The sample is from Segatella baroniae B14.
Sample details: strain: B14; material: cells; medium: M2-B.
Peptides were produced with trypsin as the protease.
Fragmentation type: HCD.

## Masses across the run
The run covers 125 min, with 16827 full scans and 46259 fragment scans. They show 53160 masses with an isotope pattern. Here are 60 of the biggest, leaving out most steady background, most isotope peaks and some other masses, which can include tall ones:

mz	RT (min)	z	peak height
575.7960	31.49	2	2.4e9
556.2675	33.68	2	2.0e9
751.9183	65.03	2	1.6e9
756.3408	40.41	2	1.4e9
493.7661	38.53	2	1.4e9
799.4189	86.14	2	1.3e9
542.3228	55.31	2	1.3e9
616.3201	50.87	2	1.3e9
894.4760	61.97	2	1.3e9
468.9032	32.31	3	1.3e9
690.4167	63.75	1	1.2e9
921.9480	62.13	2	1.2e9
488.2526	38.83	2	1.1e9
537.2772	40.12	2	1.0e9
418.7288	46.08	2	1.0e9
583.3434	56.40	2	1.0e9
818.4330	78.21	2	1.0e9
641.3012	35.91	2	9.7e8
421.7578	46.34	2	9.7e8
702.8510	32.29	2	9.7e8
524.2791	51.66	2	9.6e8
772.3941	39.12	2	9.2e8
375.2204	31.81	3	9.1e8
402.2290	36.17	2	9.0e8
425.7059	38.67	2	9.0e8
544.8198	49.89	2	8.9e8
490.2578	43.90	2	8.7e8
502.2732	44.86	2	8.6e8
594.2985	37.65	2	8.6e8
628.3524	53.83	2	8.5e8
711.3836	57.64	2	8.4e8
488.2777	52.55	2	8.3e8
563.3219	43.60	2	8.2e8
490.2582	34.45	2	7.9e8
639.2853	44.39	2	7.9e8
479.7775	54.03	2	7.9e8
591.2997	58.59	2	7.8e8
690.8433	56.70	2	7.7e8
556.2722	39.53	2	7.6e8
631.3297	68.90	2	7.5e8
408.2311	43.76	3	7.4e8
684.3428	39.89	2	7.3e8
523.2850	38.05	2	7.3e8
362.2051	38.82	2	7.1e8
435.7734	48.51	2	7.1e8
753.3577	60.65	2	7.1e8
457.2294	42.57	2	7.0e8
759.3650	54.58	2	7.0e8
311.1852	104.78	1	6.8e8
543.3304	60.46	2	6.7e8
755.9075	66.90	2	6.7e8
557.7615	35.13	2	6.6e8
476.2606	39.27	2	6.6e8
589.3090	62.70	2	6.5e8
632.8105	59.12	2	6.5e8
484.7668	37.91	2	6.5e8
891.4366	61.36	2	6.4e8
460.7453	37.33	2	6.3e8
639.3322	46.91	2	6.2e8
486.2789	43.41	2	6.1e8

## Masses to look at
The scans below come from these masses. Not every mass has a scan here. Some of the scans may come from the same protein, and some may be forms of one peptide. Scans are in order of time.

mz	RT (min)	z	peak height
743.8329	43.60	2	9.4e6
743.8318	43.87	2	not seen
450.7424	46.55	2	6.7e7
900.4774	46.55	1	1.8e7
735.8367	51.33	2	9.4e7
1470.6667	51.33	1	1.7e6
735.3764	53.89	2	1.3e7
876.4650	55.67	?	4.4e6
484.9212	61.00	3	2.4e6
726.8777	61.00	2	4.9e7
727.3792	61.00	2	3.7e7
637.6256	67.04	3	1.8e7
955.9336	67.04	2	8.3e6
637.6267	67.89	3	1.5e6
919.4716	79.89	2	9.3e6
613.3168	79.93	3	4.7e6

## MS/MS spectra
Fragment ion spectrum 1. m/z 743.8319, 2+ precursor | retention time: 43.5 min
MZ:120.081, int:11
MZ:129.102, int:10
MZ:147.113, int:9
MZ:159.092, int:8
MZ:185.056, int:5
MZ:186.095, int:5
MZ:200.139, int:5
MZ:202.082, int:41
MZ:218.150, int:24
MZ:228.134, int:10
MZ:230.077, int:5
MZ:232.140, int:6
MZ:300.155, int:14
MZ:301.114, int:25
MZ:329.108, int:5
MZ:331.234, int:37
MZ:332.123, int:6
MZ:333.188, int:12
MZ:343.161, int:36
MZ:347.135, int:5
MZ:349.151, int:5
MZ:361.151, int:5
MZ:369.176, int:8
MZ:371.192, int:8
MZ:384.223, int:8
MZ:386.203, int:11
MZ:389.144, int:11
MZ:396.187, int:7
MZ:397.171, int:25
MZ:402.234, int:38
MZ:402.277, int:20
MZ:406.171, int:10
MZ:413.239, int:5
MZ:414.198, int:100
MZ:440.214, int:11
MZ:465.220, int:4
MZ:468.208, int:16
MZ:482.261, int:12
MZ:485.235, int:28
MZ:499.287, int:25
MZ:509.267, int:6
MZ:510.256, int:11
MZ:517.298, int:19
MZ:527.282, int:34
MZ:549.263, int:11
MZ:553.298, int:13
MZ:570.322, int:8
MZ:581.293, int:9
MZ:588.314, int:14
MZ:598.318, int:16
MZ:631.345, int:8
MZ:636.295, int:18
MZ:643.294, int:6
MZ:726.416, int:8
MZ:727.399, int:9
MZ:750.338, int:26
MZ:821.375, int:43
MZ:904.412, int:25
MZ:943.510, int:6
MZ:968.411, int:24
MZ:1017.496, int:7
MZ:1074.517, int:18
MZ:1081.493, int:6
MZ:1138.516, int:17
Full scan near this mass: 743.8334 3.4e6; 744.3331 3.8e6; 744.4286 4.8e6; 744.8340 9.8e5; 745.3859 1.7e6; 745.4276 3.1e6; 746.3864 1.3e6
Proposed sequence: SNFGLM[+15.9949]ANSSETGR (0.99)
Protein: Peptidyl-prolyl cis-trans isomerase family protein (PBR_2815, D8DZV4, Segatella baroniae)
Fragment annotation:
MZ:120.081, int:11, ion:Imm-F
MZ:129.102, int:10, ion:n/a
MZ:147.113, int:9, ion:n/a
MZ:159.092, int:8, ion:n/a
MZ:185.056, int:5, ion:b2-17
MZ:186.095, int:5, ion:n/a
MZ:200.139, int:5, ion:n/a
MZ:202.082, int:41, ion:b2
MZ:218.150, int:24, ion:n/a
MZ:228.134, int:10, ion:n/a
MZ:230.077, int:5, ion:n/a
MZ:232.140, int:6, ion:y2
MZ:300.155, int:14, ion:n/a
MZ:301.114, int:25, ion:n/a
MZ:329.108, int:5, ion:n/a
MZ:331.234, int:37, ion:n/a
MZ:332.123, int:6, ion:b3-17
MZ:333.188, int:12, ion:y3
MZ:343.161, int:36, ion:n/a
MZ:347.135, int:5, ion:n/a
MZ:349.151, int:5, ion:b3
MZ:361.151, int:5, ion:n/a
MZ:369.176, int:8, ion:n/a
MZ:371.192, int:8, ion:n/a
MZ:384.223, int:8, ion:n/a
MZ:386.203, int:11, ion:n/a
MZ:389.144, int:11, ion:b4-17
MZ:396.187, int:7, ion:n/a
MZ:397.171, int:25, ion:n/a
MZ:402.234, int:38, ion:n/a
MZ:402.277, int:20, ion:n/a
MZ:406.171, int:10, ion:b4
MZ:413.239, int:5, ion:n/a
MZ:414.198, int:100, ion:n/a
MZ:440.214, int:11, ion:n/a
MZ:465.220, int:4, ion:internal-FGLM[+15.9949]
MZ:468.208, int:16, ion:n/a
MZ:482.261, int:12, ion:n/a
MZ:485.235, int:28, ion:n/a
MZ:499.287, int:25, ion:n/a
MZ:509.267, int:6, ion:n/a
MZ:510.256, int:11, ion:n/a
MZ:517.298, int:19, ion:n/a
MZ:527.282, int:34, ion:n/a
MZ:549.263, int:11, ion:y5
MZ:553.298, int:13, ion:n/a
MZ:570.322, int:8, ion:n/a
MZ:581.293, int:9, ion:n/a
MZ:588.314, int:14, ion:n/a
MZ:598.318, int:16, ion:n/a
MZ:631.345, int:8, ion:n/a
MZ:636.295, int:18, ion:y6
MZ:643.294, int:6, ion:y12^2
MZ:726.416, int:8, ion:n/a
MZ:727.399, int:9, ion:n/a
MZ:750.338, int:26, ion:y7
MZ:821.375, int:43, ion:y8
MZ:904.412, int:25, ion:y9-64
MZ:943.510, int:6, ion:n/a
MZ:968.411, int:24, ion:y9
MZ:1017.496, int:7, ion:y10-64
MZ:1074.517, int:18, ion:y11-64
MZ:1081.493, int:6, ion:y10
MZ:1138.516, int:17, ion:y11

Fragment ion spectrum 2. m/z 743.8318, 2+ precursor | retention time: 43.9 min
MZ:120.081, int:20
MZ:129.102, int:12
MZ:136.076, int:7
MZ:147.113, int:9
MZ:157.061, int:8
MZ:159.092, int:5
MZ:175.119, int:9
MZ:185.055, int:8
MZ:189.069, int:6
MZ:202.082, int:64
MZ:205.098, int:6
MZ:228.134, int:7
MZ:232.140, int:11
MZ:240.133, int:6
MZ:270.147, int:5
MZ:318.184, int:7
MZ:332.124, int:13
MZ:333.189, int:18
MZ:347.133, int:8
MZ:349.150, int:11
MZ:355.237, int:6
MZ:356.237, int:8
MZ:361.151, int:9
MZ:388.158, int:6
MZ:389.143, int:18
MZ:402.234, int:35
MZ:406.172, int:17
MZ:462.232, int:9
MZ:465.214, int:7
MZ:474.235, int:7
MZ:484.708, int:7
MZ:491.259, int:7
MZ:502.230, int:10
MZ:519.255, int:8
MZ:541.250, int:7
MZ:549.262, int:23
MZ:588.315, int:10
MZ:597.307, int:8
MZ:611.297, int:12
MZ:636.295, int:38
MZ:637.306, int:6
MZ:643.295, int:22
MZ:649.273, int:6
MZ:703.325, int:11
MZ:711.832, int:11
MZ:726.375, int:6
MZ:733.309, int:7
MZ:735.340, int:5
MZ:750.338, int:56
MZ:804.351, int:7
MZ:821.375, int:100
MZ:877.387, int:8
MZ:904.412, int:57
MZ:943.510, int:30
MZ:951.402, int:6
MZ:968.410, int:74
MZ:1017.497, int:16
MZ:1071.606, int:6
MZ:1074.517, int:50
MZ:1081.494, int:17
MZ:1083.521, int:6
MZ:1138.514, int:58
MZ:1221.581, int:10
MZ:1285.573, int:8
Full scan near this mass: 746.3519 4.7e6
The same precursor as scan 1 and at about the same time. Recurring here: scan 1's y5, y6, y7, y8, y9, y10, y11 and y12^2.
Proposed sequence: SNFGLM[+15.9949]ANSSETGR (0.99)
Protein: Peptidyl-prolyl cis-trans isomerase family protein (PBR_2815, D8DZV4, Segatella baroniae)
Fragment annotation:
MZ:120.081, int:20, ion:Imm-F
MZ:129.102, int:12, ion:n/a
MZ:136.076, int:7, ion:n/a
MZ:147.113, int:9, ion:n/a
MZ:157.061, int:8, ion:n/a
MZ:159.092, int:5, ion:n/a
MZ:175.119, int:9, ion:y1
MZ:185.055, int:8, ion:b2-17
MZ:189.069, int:6, ion:n/a
MZ:202.082, int:64, ion:b2
MZ:205.098, int:6, ion:internal-FG
MZ:228.134, int:7, ion:n/a
MZ:232.140, int:11, ion:y2
MZ:240.133, int:6, ion:n/a
MZ:270.147, int:5, ion:n/a
MZ:318.184, int:7, ion:internal-FGL
MZ:332.124, int:13, ion:b3-17
MZ:333.189, int:18, ion:y3
MZ:347.133, int:8, ion:n/a
MZ:349.150, int:11, ion:b3
MZ:355.237, int:6, ion:n/a
MZ:356.237, int:8, ion:n/a
MZ:361.151, int:9, ion:n/a
MZ:388.158, int:6, ion:b4-18
MZ:389.143, int:18, ion:b4-17
MZ:402.234, int:35, ion:n/a
MZ:406.172, int:17, ion:b4
MZ:462.232, int:9, ion:y4
MZ:465.214, int:7, ion:internal-FGLM[+15.9949]
MZ:474.235, int:7, ion:n/a
MZ:484.708, int:7, ion:y9^2
MZ:491.259, int:7, ion:a5
MZ:502.230, int:10, ion:b5-17
MZ:519.255, int:8, ion:b5
MZ:541.250, int:7, ion:y10^2
MZ:549.262, int:23, ion:y5
MZ:588.315, int:10, ion:n/a
MZ:597.307, int:8, ion:n/a
MZ:611.297, int:12, ion:y12-64^2
MZ:636.295, int:38, ion:y6
MZ:637.306, int:6, ion:n/a
MZ:643.295, int:22, ion:y12^2
MZ:649.273, int:6, ion:n/a
MZ:703.325, int:11, ion:n/a
MZ:711.832, int:11, ion:p-64^2
MZ:726.375, int:6, ion:n/a
MZ:733.309, int:7, ion:y7-17
MZ:735.340, int:5, ion:n/a
MZ:750.338, int:56, ion:y7
MZ:804.351, int:7, ion:y8-17
MZ:821.375, int:100, ion:y8
MZ:877.387, int:8, ion:n/a
MZ:904.412, int:57, ion:y9-64
MZ:943.510, int:30, ion:n/a
MZ:951.402, int:6, ion:n/a
MZ:968.410, int:74, ion:y9
MZ:1017.497, int:16, ion:y10-64
MZ:1071.606, int:6, ion:n/a
MZ:1074.517, int:50, ion:y11-64
MZ:1081.494, int:17, ion:y10
MZ:1083.521, int:6, ion:n/a
MZ:1138.514, int:58, ion:y11
MZ:1221.581, int:10, ion:y12-64
MZ:1285.573, int:8, ion:y12

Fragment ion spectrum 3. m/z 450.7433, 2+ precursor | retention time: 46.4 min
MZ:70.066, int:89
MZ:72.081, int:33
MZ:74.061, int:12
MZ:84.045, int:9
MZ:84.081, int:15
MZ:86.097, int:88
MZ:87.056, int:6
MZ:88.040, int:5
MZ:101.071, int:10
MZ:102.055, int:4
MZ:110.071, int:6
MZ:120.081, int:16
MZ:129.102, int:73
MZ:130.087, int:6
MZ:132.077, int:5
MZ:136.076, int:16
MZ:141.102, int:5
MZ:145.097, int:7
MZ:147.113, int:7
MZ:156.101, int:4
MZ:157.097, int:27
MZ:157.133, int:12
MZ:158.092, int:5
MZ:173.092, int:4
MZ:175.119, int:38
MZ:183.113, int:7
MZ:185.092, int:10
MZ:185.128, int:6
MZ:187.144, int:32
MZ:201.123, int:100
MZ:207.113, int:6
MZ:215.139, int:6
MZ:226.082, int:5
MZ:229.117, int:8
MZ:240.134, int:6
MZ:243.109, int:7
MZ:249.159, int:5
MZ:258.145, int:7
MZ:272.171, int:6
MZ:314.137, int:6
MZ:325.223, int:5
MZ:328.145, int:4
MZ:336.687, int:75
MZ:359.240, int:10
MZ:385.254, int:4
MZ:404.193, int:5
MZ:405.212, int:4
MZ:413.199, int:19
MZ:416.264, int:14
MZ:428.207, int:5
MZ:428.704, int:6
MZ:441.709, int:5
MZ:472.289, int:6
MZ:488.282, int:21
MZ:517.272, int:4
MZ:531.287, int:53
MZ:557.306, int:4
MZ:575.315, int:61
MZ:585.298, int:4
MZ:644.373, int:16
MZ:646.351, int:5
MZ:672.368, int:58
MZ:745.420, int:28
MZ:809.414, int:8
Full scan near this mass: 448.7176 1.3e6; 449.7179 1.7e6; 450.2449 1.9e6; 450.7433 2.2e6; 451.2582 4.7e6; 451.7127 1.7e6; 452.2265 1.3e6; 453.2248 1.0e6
Proposed sequence: DLPSEIAR (0.99)
Protein: Peptidyl-prolyl cis-trans isomerase family protein (PBR_2815, D8DZV4, Segatella baroniae)
Fragment annotation:
MZ:70.066, int:89, ion:Imm-P
MZ:72.081, int:33, ion:n/a
MZ:74.061, int:12, ion:n/a
MZ:84.045, int:9, ion:Imm-E-18
MZ:84.081, int:15, ion:n/a
MZ:86.097, int:88, ion:Imm-L/I
MZ:87.056, int:6, ion:n/a
MZ:88.040, int:5, ion:a1
MZ:101.071, int:10, ion:n/a
MZ:102.055, int:4, ion:Imm-E
MZ:110.071, int:6, ion:n/a
MZ:120.081, int:16, ion:n/a
MZ:129.102, int:73, ion:n/a
MZ:130.087, int:6, ion:n/a
MZ:132.077, int:5, ion:n/a
MZ:136.076, int:16, ion:n/a
MZ:141.102, int:5, ion:n/a
MZ:145.097, int:7, ion:n/a
MZ:147.113, int:7, ion:n/a
MZ:156.101, int:4, ion:n/a
MZ:157.097, int:27, ion:n/a
MZ:157.133, int:12, ion:internal-IA-28
MZ:158.092, int:5, ion:y1-17
MZ:173.092, int:4, ion:n/a
MZ:175.119, int:38, ion:y1
MZ:183.113, int:7, ion:n/a
MZ:185.092, int:10, ion:internal-PS
MZ:185.128, int:6, ion:internal-IA
MZ:187.144, int:32, ion:n/a
MZ:201.123, int:100, ion:a2
MZ:207.113, int:6, ion:n/a
MZ:215.139, int:6, ion:n/a
MZ:226.082, int:5, ion:n/a
MZ:229.117, int:8, ion:b2
MZ:240.134, int:6, ion:n/a
MZ:243.109, int:7, ion:n/a
MZ:249.159, int:5, ion:n/a
MZ:258.145, int:7, ion:n/a
MZ:272.171, int:6, ion:n/a
MZ:314.137, int:6, ion:internal-PSE
MZ:325.223, int:5, ion:n/a
MZ:328.145, int:4, ion:n/a
MZ:336.687, int:75, ion:y6^2
MZ:359.240, int:10, ion:y3
MZ:385.254, int:4, ion:n/a
MZ:404.193, int:5, ion:n/a
MZ:405.212, int:4, ion:n/a
MZ:413.199, int:19, ion:b4
MZ:416.264, int:14, ion:n/a
MZ:428.207, int:5, ion:n/a
MZ:428.704, int:6, ion:n/a
MZ:441.709, int:5, ion:n/a
MZ:472.289, int:6, ion:n/a
MZ:488.282, int:21, ion:y4
MZ:517.272, int:4, ion:n/a
MZ:531.287, int:53, ion:n/a
MZ:557.306, int:4, ion:y5-18
MZ:575.315, int:61, ion:y5
MZ:585.298, int:4, ion:n/a
MZ:644.373, int:16, ion:n/a
MZ:646.351, int:5, ion:n/a
MZ:672.368, int:58, ion:y6
MZ:745.420, int:28, ion:n/a
MZ:809.414, int:8, ion:n/a
Probable co-eluting peptide: GVTIDQIR (2+, m/z 451.26): b2 157.10, b3 258.15, y3 416.26, y4 531.29, y5 644.37, y6 745.42

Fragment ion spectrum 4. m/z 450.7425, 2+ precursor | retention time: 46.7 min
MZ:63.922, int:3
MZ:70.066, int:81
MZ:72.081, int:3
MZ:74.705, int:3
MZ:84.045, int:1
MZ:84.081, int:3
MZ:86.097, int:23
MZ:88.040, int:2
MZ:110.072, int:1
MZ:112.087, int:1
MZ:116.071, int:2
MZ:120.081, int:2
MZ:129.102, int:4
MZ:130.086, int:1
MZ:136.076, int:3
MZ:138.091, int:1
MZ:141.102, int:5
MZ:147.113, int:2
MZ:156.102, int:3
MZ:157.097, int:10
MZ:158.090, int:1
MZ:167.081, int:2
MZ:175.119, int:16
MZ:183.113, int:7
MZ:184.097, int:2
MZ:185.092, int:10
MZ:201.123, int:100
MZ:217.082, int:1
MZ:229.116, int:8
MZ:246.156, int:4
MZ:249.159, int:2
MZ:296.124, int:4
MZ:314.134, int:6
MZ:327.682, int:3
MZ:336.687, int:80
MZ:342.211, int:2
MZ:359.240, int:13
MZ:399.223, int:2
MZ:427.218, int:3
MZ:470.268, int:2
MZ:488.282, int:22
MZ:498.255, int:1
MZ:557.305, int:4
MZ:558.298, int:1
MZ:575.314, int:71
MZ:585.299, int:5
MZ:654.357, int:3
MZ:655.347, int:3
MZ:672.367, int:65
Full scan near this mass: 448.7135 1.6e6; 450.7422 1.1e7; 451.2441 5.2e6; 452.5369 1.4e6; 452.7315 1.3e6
The same precursor as scan 3 and at about the same time. Shared peaks include that scan's b2, y1, y3, y4, y5, y6 and y6^2.
Proposed sequence: DLPSEIAR (0.99)
Protein: Peptidyl-prolyl cis-trans isomerase family protein (PBR_2815, D8DZV4, Segatella baroniae)
Fragment annotation:
MZ:63.922, int:3, ion:n/a
MZ:70.066, int:81, ion:Imm-P
MZ:72.081, int:3, ion:n/a
MZ:74.705, int:3, ion:n/a
MZ:84.045, int:1, ion:Imm-E-18
MZ:84.081, int:3, ion:n/a
MZ:86.097, int:23, ion:Imm-L/I
MZ:88.040, int:2, ion:a1
MZ:110.072, int:1, ion:n/a
MZ:112.087, int:1, ion:Imm-R-17
MZ:116.071, int:2, ion:n/a
MZ:120.081, int:2, ion:n/a
MZ:129.102, int:4, ion:n/a
MZ:130.086, int:1, ion:n/a
MZ:136.076, int:3, ion:n/a
MZ:138.091, int:1, ion:n/a
MZ:141.102, int:5, ion:n/a
MZ:147.113, int:2, ion:n/a
MZ:156.102, int:3, ion:n/a
MZ:157.097, int:10, ion:internal-PS-28
MZ:158.090, int:1, ion:y1-17
MZ:167.081, int:2, ion:internal-PS-18
MZ:175.119, int:16, ion:y1
MZ:183.113, int:7, ion:n/a
MZ:184.097, int:2, ion:n/a
MZ:185.092, int:10, ion:internal-PS
MZ:201.123, int:100, ion:a2
MZ:217.082, int:1, ion:internal-SE
MZ:229.116, int:8, ion:b2
MZ:246.156, int:4, ion:y2
MZ:249.159, int:2, ion:n/a
MZ:296.124, int:4, ion:internal-PSE-18
MZ:314.134, int:6, ion:internal-PSE
MZ:327.682, int:3, ion:y6-18^2
MZ:336.687, int:80, ion:y6^2
MZ:342.211, int:2, ion:y3-17
MZ:359.240, int:13, ion:y3
MZ:399.223, int:2, ion:n/a
MZ:427.218, int:3, ion:internal-LPSE
MZ:470.268, int:2, ion:y4-18
MZ:488.282, int:22, ion:y4
MZ:498.255, int:1, ion:internal-PSEIA
MZ:557.305, int:4, ion:y5-18
MZ:558.298, int:1, ion:n/a
MZ:575.314, int:71, ion:y5
MZ:585.299, int:5, ion:n/a
MZ:654.357, int:3, ion:y6-18
MZ:655.347, int:3, ion:y6-17
MZ:672.367, int:65, ion:y6

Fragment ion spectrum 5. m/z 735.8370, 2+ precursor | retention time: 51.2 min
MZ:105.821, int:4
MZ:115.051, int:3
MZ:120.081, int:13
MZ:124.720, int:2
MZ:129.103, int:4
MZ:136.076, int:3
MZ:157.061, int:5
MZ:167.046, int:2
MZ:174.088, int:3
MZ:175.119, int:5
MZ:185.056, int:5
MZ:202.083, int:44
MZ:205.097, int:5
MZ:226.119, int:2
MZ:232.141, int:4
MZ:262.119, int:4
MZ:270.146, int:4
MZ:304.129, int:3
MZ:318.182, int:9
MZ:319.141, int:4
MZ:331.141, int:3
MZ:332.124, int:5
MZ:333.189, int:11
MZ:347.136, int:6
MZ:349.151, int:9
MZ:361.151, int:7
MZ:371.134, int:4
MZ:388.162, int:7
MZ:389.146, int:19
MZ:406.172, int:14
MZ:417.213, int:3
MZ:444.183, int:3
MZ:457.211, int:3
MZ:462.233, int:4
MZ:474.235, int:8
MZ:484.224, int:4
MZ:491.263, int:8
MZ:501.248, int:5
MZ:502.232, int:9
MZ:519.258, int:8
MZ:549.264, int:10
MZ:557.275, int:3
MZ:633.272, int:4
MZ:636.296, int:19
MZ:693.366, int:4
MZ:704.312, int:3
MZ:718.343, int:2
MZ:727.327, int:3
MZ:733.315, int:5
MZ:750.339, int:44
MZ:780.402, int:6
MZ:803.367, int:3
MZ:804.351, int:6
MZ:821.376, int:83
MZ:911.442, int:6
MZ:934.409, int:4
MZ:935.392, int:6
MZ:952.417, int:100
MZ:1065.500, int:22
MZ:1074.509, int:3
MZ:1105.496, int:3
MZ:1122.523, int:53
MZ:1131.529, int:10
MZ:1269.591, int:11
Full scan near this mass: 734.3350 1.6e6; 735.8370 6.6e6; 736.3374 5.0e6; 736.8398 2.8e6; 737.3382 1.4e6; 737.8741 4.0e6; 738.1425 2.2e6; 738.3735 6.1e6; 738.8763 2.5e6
Relative to scan 2, this peptide measures about 15.99 Da lighter. The peaks in common include that scan's y1, y2, y3, y4, y5, y6, y7 and y8. Shifted by that mass: scan 2's y9 to 952.42, y10 to 1065.50, y11 to 1122.52, y12 to 1269.59.
Proposed sequence: SNFGLMANSSETGR (0.99)
Protein: Peptidyl-prolyl cis-trans isomerase family protein (PBR_2815, D8DZV4, Segatella baroniae)
Fragment annotation:
MZ:105.821, int:4, ion:n/a
MZ:115.051, int:3, ion:n/a
MZ:120.081, int:13, ion:Imm-F
MZ:124.720, int:2, ion:n/a
MZ:129.103, int:4, ion:n/a
MZ:136.076, int:3, ion:n/a
MZ:157.061, int:5, ion:n/a
MZ:167.046, int:2, ion:n/a
MZ:174.088, int:3, ion:a2
MZ:175.119, int:5, ion:y1
MZ:185.056, int:5, ion:b2-17
MZ:202.083, int:44, ion:b2
MZ:205.097, int:5, ion:internal-FG
MZ:226.119, int:2, ion:n/a
MZ:232.141, int:4, ion:y2
MZ:262.119, int:4, ion:internal-NF
MZ:270.146, int:4, ion:n/a
MZ:304.129, int:3, ion:n/a
MZ:318.182, int:9, ion:internal-FGL
MZ:319.141, int:4, ion:internal-NFG
MZ:331.141, int:3, ion:b3-18
MZ:332.124, int:5, ion:b3-17
MZ:333.189, int:11, ion:y3
MZ:347.136, int:6, ion:n/a
MZ:349.151, int:9, ion:b3
MZ:361.151, int:7, ion:n/a
MZ:371.134, int:4, ion:n/a
MZ:388.162, int:7, ion:b4-18
MZ:389.146, int:19, ion:b4-17
MZ:406.172, int:14, ion:b4
MZ:417.213, int:3, ion:n/a
MZ:444.183, int:3, ion:n/a
MZ:457.211, int:3, ion:n/a
MZ:462.233, int:4, ion:y4
MZ:474.235, int:8, ion:n/a
MZ:484.224, int:4, ion:n/a
MZ:491.263, int:8, ion:a5
MZ:501.248, int:5, ion:b5-18
MZ:502.232, int:9, ion:b5-17
MZ:519.258, int:8, ion:b5
MZ:549.264, int:10, ion:y5
MZ:557.275, int:3, ion:n/a
MZ:633.272, int:4, ion:b6-17
MZ:636.296, int:19, ion:y6
MZ:693.366, int:4, ion:n/a
MZ:704.312, int:3, ion:b7-17
MZ:718.343, int:2, ion:n/a
MZ:727.327, int:3, ion:p-17^2
MZ:733.315, int:5, ion:y7-17
MZ:750.339, int:44, ion:y7
MZ:780.402, int:6, ion:n/a
MZ:803.367, int:3, ion:y8-18
MZ:804.351, int:6, ion:y8-17
MZ:821.376, int:83, ion:y8
MZ:911.442, int:6, ion:n/a
MZ:934.409, int:4, ion:y9-18
MZ:935.392, int:6, ion:y9-17
MZ:952.417, int:100, ion:y9
MZ:1065.500, int:22, ion:y10
MZ:1074.509, int:3, ion:n/a
MZ:1105.496, int:3, ion:y11-17
MZ:1122.523, int:53, ion:y11
MZ:1131.529, int:10, ion:n/a
MZ:1269.591, int:11, ion:y12
Probable co-eluting peptide: NPQGYMSYAAVNR (2+, m/z 735.85): y6 693.37, y7 780.40, y8 911.44, y9 1074.51, y10 1131.53

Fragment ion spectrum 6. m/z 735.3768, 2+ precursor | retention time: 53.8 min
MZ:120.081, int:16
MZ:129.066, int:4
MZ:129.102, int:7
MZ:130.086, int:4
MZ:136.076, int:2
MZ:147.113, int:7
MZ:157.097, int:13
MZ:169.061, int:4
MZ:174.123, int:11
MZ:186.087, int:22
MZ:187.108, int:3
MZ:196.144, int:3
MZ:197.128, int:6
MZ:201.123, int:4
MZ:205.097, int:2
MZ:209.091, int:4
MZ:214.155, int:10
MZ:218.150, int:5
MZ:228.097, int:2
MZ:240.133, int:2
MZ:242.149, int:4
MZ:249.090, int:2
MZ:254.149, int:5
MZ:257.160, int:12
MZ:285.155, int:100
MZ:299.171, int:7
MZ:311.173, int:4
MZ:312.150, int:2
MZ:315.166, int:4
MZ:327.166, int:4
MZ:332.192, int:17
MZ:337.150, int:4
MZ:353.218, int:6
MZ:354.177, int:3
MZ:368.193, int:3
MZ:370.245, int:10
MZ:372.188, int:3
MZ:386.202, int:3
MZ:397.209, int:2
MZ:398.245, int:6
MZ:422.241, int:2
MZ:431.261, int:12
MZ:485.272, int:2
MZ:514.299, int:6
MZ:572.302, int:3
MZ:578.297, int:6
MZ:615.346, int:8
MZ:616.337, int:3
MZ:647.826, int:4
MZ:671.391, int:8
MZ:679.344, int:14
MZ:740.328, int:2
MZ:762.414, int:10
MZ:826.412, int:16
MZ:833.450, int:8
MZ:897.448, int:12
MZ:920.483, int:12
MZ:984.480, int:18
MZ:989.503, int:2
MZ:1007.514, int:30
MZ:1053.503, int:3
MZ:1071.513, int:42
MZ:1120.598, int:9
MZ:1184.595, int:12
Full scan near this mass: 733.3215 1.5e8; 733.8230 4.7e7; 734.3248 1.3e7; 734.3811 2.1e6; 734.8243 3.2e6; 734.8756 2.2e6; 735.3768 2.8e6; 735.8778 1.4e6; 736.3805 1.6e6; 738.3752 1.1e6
Proposed sequence: VGQISSAFTM[+15.9949]VNAK at M+1 (0.99)
Protein: Peptidyl-prolyl cis-trans isomerase family protein (PBR_2815, D8DZV4, Segatella baroniae)
Fragment annotation:
MZ:120.081, int:16, ion:Imm-F
MZ:129.066, int:4, ion:n/a
MZ:129.102, int:7, ion:a2
MZ:130.086, int:4, ion:y1-17
MZ:136.076, int:2, ion:n/a
MZ:147.113, int:7, ion:y1
MZ:157.097, int:13, ion:b2
MZ:169.061, int:4, ion:n/a
MZ:174.123, int:11, ion:n/a
MZ:186.087, int:22, ion:internal-GQ
MZ:187.108, int:3, ion:n/a
MZ:196.144, int:3, ion:n/a
MZ:197.128, int:6, ion:n/a
MZ:201.123, int:4, ion:y2-17
MZ:205.097, int:2, ion:n/a
MZ:209.091, int:4, ion:n/a
MZ:214.155, int:10, ion:internal-QI-28
MZ:218.150, int:5, ion:y2
MZ:228.097, int:2, ion:n/a
MZ:240.133, int:2, ion:n/a
MZ:242.149, int:4, ion:internal-QI
MZ:249.090, int:2, ion:internal-TM[+15.9949]
MZ:254.149, int:5, ion:n/a
MZ:257.160, int:12, ion:a3
MZ:285.155, int:100, ion:b3
MZ:299.171, int:7, ion:internal-GQI
MZ:311.173, int:4, ion:n/a
MZ:312.150, int:2, ion:n/a
MZ:315.166, int:4, ion:y3-17
MZ:327.166, int:4, ion:n/a
MZ:332.192, int:17, ion:y3
MZ:337.150, int:4, ion:n/a
MZ:353.218, int:6, ion:n/a
MZ:354.177, int:3, ion:n/a
MZ:368.193, int:3, ion:n/a
MZ:370.245, int:10, ion:n/a
MZ:372.188, int:3, ion:n/a
MZ:386.202, int:3, ion:internal-GQIS
MZ:397.209, int:2, ion:n/a
MZ:398.245, int:6, ion:n/a
MZ:422.241, int:2, ion:n/a
MZ:431.261, int:12, ion:y4
MZ:485.272, int:2, ion:b5
MZ:514.299, int:6, ion:y5-64
MZ:572.302, int:3, ion:b6
MZ:578.297, int:6, ion:y5
MZ:615.346, int:8, ion:y6-64
MZ:616.337, int:3, ion:n/a
MZ:647.826, int:4, ion:y12-18^2
MZ:671.391, int:8, ion:n/a
MZ:679.344, int:14, ion:y6
MZ:740.328, int:2, ion:n/a
MZ:762.414, int:10, ion:y7-64
MZ:826.412, int:16, ion:y7
MZ:833.450, int:8, ion:y8-64
MZ:897.448, int:12, ion:y8
MZ:920.483, int:12, ion:y9-64
MZ:984.480, int:18, ion:y9
MZ:989.503, int:2, ion:n/a
MZ:1007.514, int:30, ion:y10-64
MZ:1053.503, int:3, ion:y10-18
MZ:1071.513, int:42, ion:y10
MZ:1120.598, int:9, ion:y11-64
MZ:1184.595, int:12, ion:y11

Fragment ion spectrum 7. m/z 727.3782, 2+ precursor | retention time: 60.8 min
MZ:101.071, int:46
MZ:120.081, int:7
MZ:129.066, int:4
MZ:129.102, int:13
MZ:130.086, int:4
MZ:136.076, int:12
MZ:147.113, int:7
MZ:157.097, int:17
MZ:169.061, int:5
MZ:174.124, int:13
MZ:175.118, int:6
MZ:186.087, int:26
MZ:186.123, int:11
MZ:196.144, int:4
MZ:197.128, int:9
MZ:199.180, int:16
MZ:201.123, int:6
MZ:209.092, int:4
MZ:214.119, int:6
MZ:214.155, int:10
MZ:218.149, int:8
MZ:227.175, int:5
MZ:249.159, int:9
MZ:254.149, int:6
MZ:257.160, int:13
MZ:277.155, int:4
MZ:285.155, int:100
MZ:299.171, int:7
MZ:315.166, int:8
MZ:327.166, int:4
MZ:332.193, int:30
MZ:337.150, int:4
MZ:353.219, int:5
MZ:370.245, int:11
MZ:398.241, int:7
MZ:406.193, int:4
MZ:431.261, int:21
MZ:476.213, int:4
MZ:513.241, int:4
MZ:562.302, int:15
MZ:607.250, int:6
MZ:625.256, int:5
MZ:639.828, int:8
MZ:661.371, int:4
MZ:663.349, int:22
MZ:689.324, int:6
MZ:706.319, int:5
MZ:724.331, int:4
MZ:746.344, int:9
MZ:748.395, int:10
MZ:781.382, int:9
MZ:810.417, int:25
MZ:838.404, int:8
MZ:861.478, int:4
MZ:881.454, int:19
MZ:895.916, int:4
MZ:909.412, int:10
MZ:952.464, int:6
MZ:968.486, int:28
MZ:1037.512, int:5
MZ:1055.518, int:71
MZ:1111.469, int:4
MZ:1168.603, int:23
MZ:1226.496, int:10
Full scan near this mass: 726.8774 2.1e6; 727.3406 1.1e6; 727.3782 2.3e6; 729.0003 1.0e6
Proposed sequence: VGQISSAFTMVNAK at M+1 (0.99)
Protein: Peptidyl-prolyl cis-trans isomerase family protein (PBR_2815, D8DZV4, Segatella baroniae)
Fragment annotation:
MZ:101.071, int:46, ion:Imm-Q
MZ:120.081, int:7, ion:Imm-F
MZ:129.066, int:4, ion:n/a
MZ:129.102, int:13, ion:a2
MZ:130.086, int:4, ion:y1-17
MZ:136.076, int:12, ion:n/a
MZ:147.113, int:7, ion:y1
MZ:157.097, int:17, ion:b2
MZ:169.061, int:5, ion:n/a
MZ:174.124, int:13, ion:n/a
MZ:175.118, int:6, ion:n/a
MZ:186.087, int:26, ion:internal-GQ
MZ:186.123, int:11, ion:internal-VN-28
MZ:196.144, int:4, ion:n/a
MZ:197.128, int:9, ion:n/a
MZ:199.180, int:16, ion:n/a
MZ:201.123, int:6, ion:y2-17
MZ:209.092, int:4, ion:n/a
MZ:214.119, int:6, ion:internal-VN
MZ:214.155, int:10, ion:n/a
MZ:218.149, int:8, ion:y2
MZ:227.175, int:5, ion:n/a
MZ:249.159, int:9, ion:n/a
MZ:254.149, int:6, ion:n/a
MZ:257.160, int:13, ion:a3
MZ:277.155, int:4, ion:n/a
MZ:285.155, int:100, ion:b3
MZ:299.171, int:7, ion:internal-GQI
MZ:315.166, int:8, ion:y3-17
MZ:327.166, int:4, ion:n/a
MZ:332.193, int:30, ion:y3
MZ:337.150, int:4, ion:n/a
MZ:353.219, int:5, ion:n/a
MZ:370.245, int:11, ion:a4
MZ:398.241, int:7, ion:b4
MZ:406.193, int:4, ion:n/a
MZ:431.261, int:21, ion:y4
MZ:476.213, int:4, ion:n/a
MZ:513.241, int:4, ion:n/a
MZ:562.302, int:15, ion:y5
MZ:607.250, int:6, ion:n/a
MZ:625.256, int:5, ion:n/a
MZ:639.828, int:8, ion:y12-18^2
MZ:661.371, int:4, ion:n/a
MZ:663.349, int:22, ion:y6
MZ:689.324, int:6, ion:n/a
MZ:706.319, int:5, ion:n/a
MZ:724.331, int:4, ion:n/a
MZ:746.344, int:9, ion:n/a
MZ:748.395, int:10, ion:n/a
MZ:781.382, int:9, ion:n/a
MZ:810.417, int:25, ion:y7
MZ:838.404, int:8, ion:n/a
MZ:861.478, int:4, ion:n/a
MZ:881.454, int:19, ion:y8
MZ:895.916, int:4, ion:n/a
MZ:909.412, int:10, ion:n/a
MZ:952.464, int:6, ion:n/a
MZ:968.486, int:28, ion:y9
MZ:1037.512, int:5, ion:y10-18
MZ:1055.518, int:71, ion:y10
MZ:1111.469, int:4, ion:n/a
MZ:1168.603, int:23, ion:y11
MZ:1226.496, int:10, ion:n/a

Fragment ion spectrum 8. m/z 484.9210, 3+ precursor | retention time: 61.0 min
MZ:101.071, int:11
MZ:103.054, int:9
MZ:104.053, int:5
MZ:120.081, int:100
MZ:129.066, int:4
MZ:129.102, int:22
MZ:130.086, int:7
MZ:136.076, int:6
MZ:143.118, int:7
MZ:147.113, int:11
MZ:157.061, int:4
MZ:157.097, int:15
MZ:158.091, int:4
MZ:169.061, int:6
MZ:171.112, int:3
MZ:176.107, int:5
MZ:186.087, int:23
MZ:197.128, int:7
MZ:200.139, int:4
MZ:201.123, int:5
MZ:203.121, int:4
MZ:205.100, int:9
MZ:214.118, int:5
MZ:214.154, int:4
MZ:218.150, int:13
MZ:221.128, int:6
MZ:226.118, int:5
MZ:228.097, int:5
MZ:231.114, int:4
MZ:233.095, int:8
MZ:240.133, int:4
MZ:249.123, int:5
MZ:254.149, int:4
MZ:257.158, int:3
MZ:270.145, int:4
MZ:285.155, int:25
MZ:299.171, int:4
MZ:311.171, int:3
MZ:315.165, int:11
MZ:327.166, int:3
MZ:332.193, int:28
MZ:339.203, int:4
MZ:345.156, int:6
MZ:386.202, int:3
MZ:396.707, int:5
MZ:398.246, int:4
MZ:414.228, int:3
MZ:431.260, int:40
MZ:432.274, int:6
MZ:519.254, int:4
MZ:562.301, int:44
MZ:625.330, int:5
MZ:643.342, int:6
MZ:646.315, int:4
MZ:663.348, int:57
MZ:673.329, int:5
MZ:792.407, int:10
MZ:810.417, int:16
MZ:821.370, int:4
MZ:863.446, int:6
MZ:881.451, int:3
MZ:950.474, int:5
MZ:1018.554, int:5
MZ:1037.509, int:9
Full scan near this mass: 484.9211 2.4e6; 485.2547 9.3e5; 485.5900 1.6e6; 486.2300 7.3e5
Proposed sequence: VGQISSAFTMVNAK (0.99)
Protein: Peptidyl-prolyl cis-trans isomerase family protein (PBR_2815, D8DZV4, Segatella baroniae)
Fragment annotation:
MZ:101.071, int:11, ion:Imm-Q
MZ:103.054, int:9, ion:n/a
MZ:104.053, int:5, ion:Imm-M
MZ:120.081, int:100, ion:Imm-F
MZ:129.066, int:4, ion:n/a
MZ:129.102, int:22, ion:a2
MZ:130.086, int:7, ion:y1-17
MZ:136.076, int:6, ion:n/a
MZ:143.118, int:7, ion:n/a
MZ:147.113, int:11, ion:y1
MZ:157.061, int:4, ion:n/a
MZ:157.097, int:15, ion:b2
MZ:158.091, int:4, ion:internal-GQ-28
MZ:169.061, int:6, ion:n/a
MZ:171.112, int:3, ion:n/a
MZ:176.107, int:5, ion:n/a
MZ:186.087, int:23, ion:internal-GQ
MZ:197.128, int:7, ion:n/a
MZ:200.139, int:4, ion:y2-18
MZ:201.123, int:5, ion:y2-17
MZ:203.121, int:4, ion:internal-MV-28
MZ:205.100, int:9, ion:internal-TM-28
MZ:214.118, int:5, ion:internal-VN
MZ:214.154, int:4, ion:n/a
MZ:218.150, int:13, ion:y2
MZ:221.128, int:6, ion:internal-FT-28
MZ:226.118, int:5, ion:n/a
MZ:228.097, int:5, ion:n/a
MZ:231.114, int:4, ion:internal-MV
MZ:233.095, int:8, ion:internal-TM
MZ:240.133, int:4, ion:n/a
MZ:249.123, int:5, ion:internal-FT
MZ:254.149, int:4, ion:n/a
MZ:257.158, int:3, ion:a3
MZ:270.145, int:4, ion:n/a
MZ:285.155, int:25, ion:b3
MZ:299.171, int:4, ion:internal-GQI
MZ:311.171, int:3, ion:n/a
MZ:315.165, int:11, ion:y3-17
MZ:327.166, int:3, ion:n/a
MZ:332.193, int:28, ion:y3
MZ:339.203, int:4, ion:n/a
MZ:345.156, int:6, ion:internal-MVN
MZ:386.202, int:3, ion:internal-GQIS
MZ:396.707, int:5, ion:y7-18^2
MZ:398.246, int:4, ion:n/a
MZ:414.228, int:3, ion:n/a
MZ:431.260, int:40, ion:y4
MZ:432.274, int:6, ion:n/a
MZ:519.254, int:4, ion:y10-18^2
MZ:562.301, int:44, ion:y5
MZ:625.330, int:5, ion:b7-18
MZ:643.342, int:6, ion:b7
MZ:646.315, int:4, ion:y6-17
MZ:663.348, int:57, ion:y6
MZ:673.329, int:5, ion:n/a
MZ:792.407, int:10, ion:y7-18
MZ:810.417, int:16, ion:y7
MZ:821.370, int:4, ion:n/a
MZ:863.446, int:6, ion:y8-18
MZ:881.451, int:3, ion:y8
MZ:950.474, int:5, ion:y9-18
MZ:1018.554, int:5, ion:n/a
MZ:1037.509, int:9, ion:y10-18

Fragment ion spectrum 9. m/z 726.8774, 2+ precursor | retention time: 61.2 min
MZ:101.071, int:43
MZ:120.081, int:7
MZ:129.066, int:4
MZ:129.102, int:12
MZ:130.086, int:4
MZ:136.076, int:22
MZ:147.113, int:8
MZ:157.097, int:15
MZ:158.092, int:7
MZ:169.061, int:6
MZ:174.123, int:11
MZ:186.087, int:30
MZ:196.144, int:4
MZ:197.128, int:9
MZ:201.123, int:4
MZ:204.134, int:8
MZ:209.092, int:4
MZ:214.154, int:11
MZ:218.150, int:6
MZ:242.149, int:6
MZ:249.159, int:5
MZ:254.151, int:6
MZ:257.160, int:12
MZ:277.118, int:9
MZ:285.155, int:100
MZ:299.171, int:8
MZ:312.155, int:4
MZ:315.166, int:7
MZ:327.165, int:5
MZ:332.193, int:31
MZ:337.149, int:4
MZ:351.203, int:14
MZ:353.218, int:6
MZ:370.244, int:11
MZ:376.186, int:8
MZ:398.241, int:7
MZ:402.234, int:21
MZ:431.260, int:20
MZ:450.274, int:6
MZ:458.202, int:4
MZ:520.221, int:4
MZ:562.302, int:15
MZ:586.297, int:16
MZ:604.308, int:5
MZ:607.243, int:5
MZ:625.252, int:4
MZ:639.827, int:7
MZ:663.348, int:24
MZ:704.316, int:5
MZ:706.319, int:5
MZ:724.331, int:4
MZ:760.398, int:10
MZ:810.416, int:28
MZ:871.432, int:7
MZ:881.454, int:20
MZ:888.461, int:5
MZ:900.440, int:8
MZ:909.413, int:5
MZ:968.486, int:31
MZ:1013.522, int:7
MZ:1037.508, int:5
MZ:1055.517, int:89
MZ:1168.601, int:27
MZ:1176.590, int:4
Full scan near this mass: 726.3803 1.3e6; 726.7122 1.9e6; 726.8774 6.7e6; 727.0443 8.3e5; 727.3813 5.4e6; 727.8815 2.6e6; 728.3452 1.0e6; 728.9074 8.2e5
Same neutral mass as scan 8, at another charge and at about the same time. The peaks in common include scan 8's y1, y2, y3, y4, y5, y6, y7 and y8.
Proposed sequence: VGQISSAFTMVNAK (0.99)
Protein: Peptidyl-prolyl cis-trans isomerase family protein (PBR_2815, D8DZV4, Segatella baroniae)
Fragment annotation:
MZ:101.071, int:43, ion:Imm-Q
MZ:120.081, int:7, ion:Imm-F
MZ:129.066, int:4, ion:n/a
MZ:129.102, int:12, ion:a2
MZ:130.086, int:4, ion:y1-17
MZ:136.076, int:22, ion:n/a
MZ:147.113, int:8, ion:y1
MZ:157.097, int:15, ion:b2
MZ:158.092, int:7, ion:internal-GQ-28
MZ:169.061, int:6, ion:n/a
MZ:174.123, int:11, ion:n/a
MZ:186.087, int:30, ion:internal-GQ
MZ:196.144, int:4, ion:n/a
MZ:197.128, int:9, ion:n/a
MZ:201.123, int:4, ion:y2-17
MZ:204.134, int:8, ion:n/a
MZ:209.092, int:4, ion:n/a
MZ:214.154, int:11, ion:internal-QI-28
MZ:218.150, int:6, ion:y2
MZ:242.149, int:6, ion:internal-QI
MZ:249.159, int:5, ion:n/a
MZ:254.151, int:6, ion:n/a
MZ:257.160, int:12, ion:a3
MZ:277.118, int:9, ion:n/a
MZ:285.155, int:100, ion:b3
MZ:299.171, int:8, ion:internal-GQI
MZ:312.155, int:4, ion:n/a
MZ:315.166, int:7, ion:y3-17
MZ:327.165, int:5, ion:n/a
MZ:332.193, int:31, ion:y3
MZ:337.149, int:4, ion:n/a
MZ:351.203, int:14, ion:n/a
MZ:353.218, int:6, ion:n/a
MZ:370.244, int:11, ion:a4
MZ:376.186, int:8, ion:n/a
MZ:398.241, int:7, ion:b4
MZ:402.234, int:21, ion:n/a
MZ:431.260, int:20, ion:y4
MZ:450.274, int:6, ion:n/a
MZ:458.202, int:4, ion:n/a
MZ:520.221, int:4, ion:n/a
MZ:562.302, int:15, ion:y5
MZ:586.297, int:16, ion:n/a
MZ:604.308, int:5, ion:n/a
MZ:607.243, int:5, ion:n/a
MZ:625.252, int:4, ion:n/a
MZ:639.827, int:7, ion:y12-18^2
MZ:663.348, int:24, ion:y6
MZ:704.316, int:5, ion:n/a
MZ:706.319, int:5, ion:n/a
MZ:724.331, int:4, ion:n/a
MZ:760.398, int:10, ion:n/a
MZ:810.416, int:28, ion:y7
MZ:871.432, int:7, ion:n/a
MZ:881.454, int:20, ion:y8
MZ:888.461, int:5, ion:n/a
MZ:900.440, int:8, ion:n/a
MZ:909.413, int:5, ion:n/a
MZ:968.486, int:31, ion:y9
MZ:1013.522, int:7, ion:n/a
MZ:1037.508, int:5, ion:y10-18
MZ:1055.517, int:89, ion:y10
MZ:1168.601, int:27, ion:y11
MZ:1176.590, int:4, ion:n/a

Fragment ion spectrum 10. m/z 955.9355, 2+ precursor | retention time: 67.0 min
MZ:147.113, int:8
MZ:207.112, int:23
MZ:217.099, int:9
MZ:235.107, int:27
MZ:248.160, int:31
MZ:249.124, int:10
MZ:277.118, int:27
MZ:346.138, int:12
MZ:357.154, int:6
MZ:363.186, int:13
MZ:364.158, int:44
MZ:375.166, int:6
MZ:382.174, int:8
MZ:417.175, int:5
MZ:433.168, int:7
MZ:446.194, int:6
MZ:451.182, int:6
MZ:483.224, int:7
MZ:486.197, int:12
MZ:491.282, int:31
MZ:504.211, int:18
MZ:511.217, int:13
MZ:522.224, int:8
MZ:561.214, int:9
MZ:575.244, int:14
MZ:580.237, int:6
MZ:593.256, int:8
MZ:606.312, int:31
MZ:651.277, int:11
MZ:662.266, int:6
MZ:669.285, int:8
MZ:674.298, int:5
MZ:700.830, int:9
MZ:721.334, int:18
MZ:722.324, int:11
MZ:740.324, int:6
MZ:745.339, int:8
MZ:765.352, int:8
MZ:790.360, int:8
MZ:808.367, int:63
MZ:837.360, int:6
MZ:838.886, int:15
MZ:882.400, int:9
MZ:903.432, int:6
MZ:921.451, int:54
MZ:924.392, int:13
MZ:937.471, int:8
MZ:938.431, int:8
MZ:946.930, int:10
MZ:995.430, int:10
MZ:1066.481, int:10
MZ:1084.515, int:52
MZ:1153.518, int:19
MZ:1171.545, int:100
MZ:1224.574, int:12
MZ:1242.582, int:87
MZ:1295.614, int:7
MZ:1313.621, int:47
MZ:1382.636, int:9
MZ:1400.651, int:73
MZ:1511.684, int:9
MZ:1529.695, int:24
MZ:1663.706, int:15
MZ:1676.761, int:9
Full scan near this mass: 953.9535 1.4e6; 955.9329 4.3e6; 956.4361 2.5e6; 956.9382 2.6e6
Proposed sequence: FSFESAASYLSDDKDTK (0.99)
Protein: Peptidyl-prolyl cis-trans isomerase family protein (PBR_2815, D8DZV4, Segatella baroniae)
Fragment annotation:
MZ:147.113, int:8, ion:y1
MZ:207.112, int:23, ion:a2
MZ:217.099, int:9, ion:b2-18
MZ:235.107, int:27, ion:b2
MZ:248.160, int:31, ion:y2
MZ:249.124, int:10, ion:internal-FE-28
MZ:277.118, int:27, ion:internal-FE
MZ:346.138, int:12, ion:n/a
MZ:357.154, int:6, ion:n/a
MZ:363.186, int:13, ion:y3
MZ:364.158, int:44, ion:n/a
MZ:375.166, int:6, ion:n/a
MZ:382.174, int:8, ion:b3
MZ:417.175, int:5, ion:n/a
MZ:433.168, int:7, ion:n/a
MZ:446.194, int:6, ion:n/a
MZ:451.182, int:6, ion:internal-SFES
MZ:483.224, int:7, ion:a4
MZ:486.197, int:12, ion:n/a
MZ:491.282, int:31, ion:y4
MZ:504.211, int:18, ion:n/a
MZ:511.217, int:13, ion:b4
MZ:522.224, int:8, ion:n/a
MZ:561.214, int:9, ion:n/a
MZ:575.244, int:14, ion:n/a
MZ:580.237, int:6, ion:b5-18
MZ:593.256, int:8, ion:n/a
MZ:606.312, int:31, ion:y5
MZ:651.277, int:11, ion:b6-18
MZ:662.266, int:6, ion:n/a
MZ:669.285, int:8, ion:b6
MZ:674.298, int:5, ion:n/a
MZ:700.830, int:9, ion:y13^2
MZ:721.334, int:18, ion:y6
MZ:722.324, int:11, ion:n/a
MZ:740.324, int:6, ion:b7
MZ:745.339, int:8, ion:n/a
MZ:765.352, int:8, ion:y14^2
MZ:790.360, int:8, ion:y7-18
MZ:808.367, int:63, ion:y7
MZ:837.360, int:6, ion:n/a
MZ:838.886, int:15, ion:y15^2
MZ:882.400, int:9, ion:y16^2
MZ:903.432, int:6, ion:y8-18
MZ:921.451, int:54, ion:y8
MZ:924.392, int:13, ion:n/a
MZ:937.471, int:8, ion:n/a
MZ:938.431, int:8, ion:n/a
MZ:946.930, int:10, ion:p-18^2
MZ:995.430, int:10, ion:n/a
MZ:1066.481, int:10, ion:n/a
MZ:1084.515, int:52, ion:y9
MZ:1153.518, int:19, ion:n/a
MZ:1171.545, int:100, ion:y10
MZ:1224.574, int:12, ion:y11-18
MZ:1242.582, int:87, ion:y11
MZ:1295.614, int:7, ion:y12-18
MZ:1313.621, int:47, ion:y12
MZ:1382.636, int:9, ion:y13-18
MZ:1400.651, int:73, ion:y13
MZ:1511.684, int:9, ion:y14-18
MZ:1529.695, int:24, ion:y14
MZ:1663.706, int:15, ion:b15
MZ:1676.761, int:9, ion:y15

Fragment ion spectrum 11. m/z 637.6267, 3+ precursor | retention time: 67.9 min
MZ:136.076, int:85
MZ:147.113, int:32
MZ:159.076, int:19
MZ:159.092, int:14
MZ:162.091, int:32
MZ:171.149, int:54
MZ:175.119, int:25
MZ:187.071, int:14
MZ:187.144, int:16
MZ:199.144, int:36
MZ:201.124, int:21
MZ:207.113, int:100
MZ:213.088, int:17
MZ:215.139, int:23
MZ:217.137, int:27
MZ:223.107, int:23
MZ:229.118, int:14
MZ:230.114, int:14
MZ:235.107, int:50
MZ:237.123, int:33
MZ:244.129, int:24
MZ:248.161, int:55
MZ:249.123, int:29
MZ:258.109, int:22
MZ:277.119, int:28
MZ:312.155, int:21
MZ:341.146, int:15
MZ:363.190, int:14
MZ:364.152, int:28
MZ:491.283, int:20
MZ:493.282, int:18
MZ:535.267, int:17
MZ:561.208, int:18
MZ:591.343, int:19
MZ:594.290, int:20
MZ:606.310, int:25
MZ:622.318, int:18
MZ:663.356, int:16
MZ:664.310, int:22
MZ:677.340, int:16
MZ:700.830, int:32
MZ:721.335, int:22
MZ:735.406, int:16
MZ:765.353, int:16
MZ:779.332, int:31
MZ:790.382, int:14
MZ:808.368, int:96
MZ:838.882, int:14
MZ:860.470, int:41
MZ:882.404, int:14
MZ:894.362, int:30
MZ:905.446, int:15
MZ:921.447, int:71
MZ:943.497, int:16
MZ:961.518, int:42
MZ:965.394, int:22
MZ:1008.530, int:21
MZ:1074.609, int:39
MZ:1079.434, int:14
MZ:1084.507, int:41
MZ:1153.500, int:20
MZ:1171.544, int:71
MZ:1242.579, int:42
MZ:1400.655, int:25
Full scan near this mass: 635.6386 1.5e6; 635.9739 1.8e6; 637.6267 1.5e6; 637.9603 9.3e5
Same neutral mass as scan 10, in a different charge state. Shared peaks include that scan's y9, y10, y11, y13, y13^2, y14^2, y15^2 and y16^2.
Proposed sequence: FSFESAASYLSDDKDTK (0.99)
Protein: Peptidyl-prolyl cis-trans isomerase family protein (PBR_2815, D8DZV4, Segatella baroniae)
Fragment annotation:
MZ:136.076, int:85, ion:Imm-Y
MZ:147.113, int:32, ion:y1
MZ:159.076, int:19, ion:internal-SA
MZ:159.092, int:14, ion:n/a
MZ:162.091, int:32, ion:n/a
MZ:171.149, int:54, ion:n/a
MZ:175.119, int:25, ion:n/a
MZ:187.071, int:14, ion:n/a
MZ:187.144, int:16, ion:n/a
MZ:199.144, int:36, ion:n/a
MZ:201.124, int:21, ion:internal-LS
MZ:207.113, int:100, ion:a2
MZ:213.088, int:17, ion:n/a
MZ:215.139, int:23, ion:n/a
MZ:217.137, int:27, ion:n/a
MZ:223.107, int:23, ion:n/a
MZ:229.118, int:14, ion:n/a
MZ:230.114, int:14, ion:internal-SAA
MZ:235.107, int:50, ion:b2
MZ:237.123, int:33, ion:n/a
MZ:244.129, int:24, ion:internal-DK
MZ:248.161, int:55, ion:y2
MZ:249.123, int:29, ion:internal-FE-28
MZ:258.109, int:22, ion:n/a
MZ:277.119, int:28, ion:internal-FE
MZ:312.155, int:21, ion:n/a
MZ:341.146, int:15, ion:n/a
MZ:363.190, int:14, ion:y3
MZ:364.152, int:28, ion:internal-SFE
MZ:491.283, int:20, ion:y4
MZ:493.282, int:18, ion:n/a
MZ:535.267, int:17, ion:n/a
MZ:561.208, int:18, ion:n/a
MZ:591.343, int:19, ion:n/a
MZ:594.290, int:20, ion:n/a
MZ:606.310, int:25, ion:y5
MZ:622.318, int:18, ion:n/a
MZ:663.356, int:16, ion:n/a
MZ:664.310, int:22, ion:n/a
MZ:677.340, int:16, ion:n/a
MZ:700.830, int:32, ion:y13^2
MZ:721.335, int:22, ion:y6
MZ:735.406, int:16, ion:n/a
MZ:765.353, int:16, ion:y14^2
MZ:779.332, int:31, ion:n/a
MZ:790.382, int:14, ion:n/a
MZ:808.368, int:96, ion:y7
MZ:838.882, int:14, ion:y15^2
MZ:860.470, int:41, ion:n/a
MZ:882.404, int:14, ion:y16^2
MZ:894.362, int:30, ion:n/a
MZ:905.446, int:15, ion:n/a
MZ:921.447, int:71, ion:y8
MZ:943.497, int:16, ion:n/a
MZ:961.518, int:42, ion:n/a
MZ:965.394, int:22, ion:n/a
MZ:1008.530, int:21, ion:n/a
MZ:1074.609, int:39, ion:n/a
MZ:1079.434, int:14, ion:n/a
MZ:1084.507, int:41, ion:y9
MZ:1153.500, int:20, ion:n/a
MZ:1171.544, int:71, ion:y10
MZ:1242.579, int:42, ion:y11
MZ:1400.655, int:25, ion:y13

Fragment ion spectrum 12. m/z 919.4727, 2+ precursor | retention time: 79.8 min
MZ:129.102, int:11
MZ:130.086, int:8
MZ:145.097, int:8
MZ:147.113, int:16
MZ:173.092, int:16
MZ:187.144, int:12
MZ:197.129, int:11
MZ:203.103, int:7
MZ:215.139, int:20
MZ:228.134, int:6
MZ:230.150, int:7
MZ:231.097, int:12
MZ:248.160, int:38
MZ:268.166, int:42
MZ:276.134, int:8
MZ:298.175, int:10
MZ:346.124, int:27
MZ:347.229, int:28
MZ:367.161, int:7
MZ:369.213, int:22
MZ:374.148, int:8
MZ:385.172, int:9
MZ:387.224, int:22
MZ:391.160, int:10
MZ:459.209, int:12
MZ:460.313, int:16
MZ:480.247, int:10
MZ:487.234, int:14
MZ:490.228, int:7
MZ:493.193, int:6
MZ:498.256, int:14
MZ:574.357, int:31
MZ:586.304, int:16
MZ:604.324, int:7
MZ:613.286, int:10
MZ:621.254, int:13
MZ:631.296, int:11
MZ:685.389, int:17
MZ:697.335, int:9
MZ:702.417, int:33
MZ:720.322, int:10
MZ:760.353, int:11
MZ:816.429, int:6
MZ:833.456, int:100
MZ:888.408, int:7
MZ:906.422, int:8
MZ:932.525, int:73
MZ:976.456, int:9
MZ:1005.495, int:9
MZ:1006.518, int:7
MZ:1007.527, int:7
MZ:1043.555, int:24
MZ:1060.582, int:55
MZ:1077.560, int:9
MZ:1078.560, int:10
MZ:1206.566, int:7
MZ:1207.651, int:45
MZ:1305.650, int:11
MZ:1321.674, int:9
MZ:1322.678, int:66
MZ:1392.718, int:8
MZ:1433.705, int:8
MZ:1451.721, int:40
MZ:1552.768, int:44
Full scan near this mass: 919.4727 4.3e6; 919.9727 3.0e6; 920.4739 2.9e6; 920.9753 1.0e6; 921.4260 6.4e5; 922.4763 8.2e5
Proposed sequence: ATITEDFQVMQNLVTK (0.99)
Protein: Peptidyl-prolyl cis-trans isomerase family protein (PBR_2815, D8DZV4, Segatella baroniae)
Fragment annotation:
MZ:129.102, int:11, ion:y1-18
MZ:130.086, int:8, ion:y1-17
MZ:145.097, int:8, ion:a2
MZ:147.113, int:16, ion:y1
MZ:173.092, int:16, ion:b2
MZ:187.144, int:12, ion:internal-TI-28
MZ:197.129, int:11, ion:internal-TI-18
MZ:203.103, int:7, ion:internal-TE-28
MZ:215.139, int:20, ion:internal-TI
MZ:228.134, int:6, ion:internal-QV
MZ:230.150, int:7, ion:y2-18
MZ:231.097, int:12, ion:internal-TE
MZ:248.160, int:38, ion:y2
MZ:268.166, int:42, ion:b3-18
MZ:276.134, int:8, ion:internal-FQ
MZ:298.175, int:10, ion:n/a
MZ:346.124, int:27, ion:internal-TED
MZ:347.229, int:28, ion:y3
MZ:367.161, int:7, ion:n/a
MZ:369.213, int:22, ion:b4-18
MZ:374.148, int:8, ion:internal-MQN
MZ:385.172, int:9, ion:n/a
MZ:387.224, int:22, ion:b4
MZ:391.160, int:10, ion:internal-DFQ
MZ:459.209, int:12, ion:internal-ITED
MZ:460.313, int:16, ion:y4
MZ:480.247, int:10, ion:n/a
MZ:487.234, int:14, ion:internal-QVMQ
MZ:490.228, int:7, ion:internal-DFQV
MZ:493.193, int:6, ion:internal-TEDF
MZ:498.256, int:14, ion:b5-18
MZ:574.357, int:31, ion:y5
MZ:586.304, int:16, ion:n/a
MZ:604.324, int:7, ion:y10^2
MZ:613.286, int:10, ion:b6-18
MZ:621.254, int:13, ion:n/a
MZ:631.296, int:11, ion:b6
MZ:685.389, int:17, ion:y6-17
MZ:697.335, int:9, ion:n/a
MZ:702.417, int:33, ion:y6
MZ:720.322, int:10, ion:n/a
MZ:760.353, int:11, ion:b7-18
MZ:816.429, int:6, ion:y7-17
MZ:833.456, int:100, ion:y7
MZ:888.408, int:7, ion:b8-18
MZ:906.422, int:8, ion:b8
MZ:932.525, int:73, ion:y8
MZ:976.456, int:9, ion:n/a
MZ:1005.495, int:9, ion:b9
MZ:1006.518, int:7, ion:n/a
MZ:1007.527, int:7, ion:n/a
MZ:1043.555, int:24, ion:y9-17
MZ:1060.582, int:55, ion:y9
MZ:1077.560, int:9, ion:n/a
MZ:1078.560, int:10, ion:n/a
MZ:1206.566, int:7, ion:n/a
MZ:1207.651, int:45, ion:y10
MZ:1305.650, int:11, ion:y11-17
MZ:1321.674, int:9, ion:n/a
MZ:1322.678, int:66, ion:y11
MZ:1392.718, int:8, ion:n/a
MZ:1433.705, int:8, ion:y12-18
MZ:1451.721, int:40, ion:y12
MZ:1552.768, int:44, ion:y13

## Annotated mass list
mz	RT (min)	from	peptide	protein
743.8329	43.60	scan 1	SNFGLM[+15.9949]ANSSETGR	Peptidyl-prolyl cis-trans isomerase family protein (D8DZV4)
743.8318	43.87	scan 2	SNFGLM[+15.9949]ANSSETGR	Peptidyl-prolyl cis-trans isomerase family protein (D8DZV4)
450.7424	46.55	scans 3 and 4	DLPSEIAR	Peptidyl-prolyl cis-trans isomerase family protein (D8DZV4)
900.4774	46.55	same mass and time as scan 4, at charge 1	DLPSEIAR	Peptidyl-prolyl cis-trans isomerase family protein (D8DZV4)
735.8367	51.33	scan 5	SNFGLMANSSETGR	Peptidyl-prolyl cis-trans isomerase family protein (D8DZV4)
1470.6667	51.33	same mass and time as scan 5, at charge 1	SNFGLMANSSETGR	Peptidyl-prolyl cis-trans isomerase family protein (D8DZV4)
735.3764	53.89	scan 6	VGQISSAFTM[+15.9949]VNAK at M+1	Peptidyl-prolyl cis-trans isomerase family protein (D8DZV4)
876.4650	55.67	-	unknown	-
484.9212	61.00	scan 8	VGQISSAFTMVNAK	Peptidyl-prolyl cis-trans isomerase family protein (D8DZV4)
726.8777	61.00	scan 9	VGQISSAFTMVNAK	Peptidyl-prolyl cis-trans isomerase family protein (D8DZV4)
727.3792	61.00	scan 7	VGQISSAFTMVNAK at M+1	Peptidyl-prolyl cis-trans isomerase family protein (D8DZV4)
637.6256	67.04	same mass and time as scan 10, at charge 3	FSFESAASYLSDDKDTK	Peptidyl-prolyl cis-trans isomerase family protein (D8DZV4)
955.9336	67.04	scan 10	FSFESAASYLSDDKDTK	Peptidyl-prolyl cis-trans isomerase family protein (D8DZV4)
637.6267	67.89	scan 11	FSFESAASYLSDDKDTK	Peptidyl-prolyl cis-trans isomerase family protein (D8DZV4)
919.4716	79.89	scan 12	ATITEDFQVMQNLVTK	Peptidyl-prolyl cis-trans isomerase family protein (D8DZV4)
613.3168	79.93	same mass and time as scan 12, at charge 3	ATITEDFQVMQNLVTK	Peptidyl-prolyl cis-trans isomerase family protein (D8DZV4)

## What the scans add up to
- Scans 1, 2, 3, 4, 5, 6, 7, 8, 9, 10, 11 and 12: 5 peptides of Peptidyl-prolyl cis-trans isomerase family protein (PBR_2815, D8DZV4, Segatella baroniae). These scans cover residues 349-379, 387-394, 401-414 and 433-448 of its 486 residues.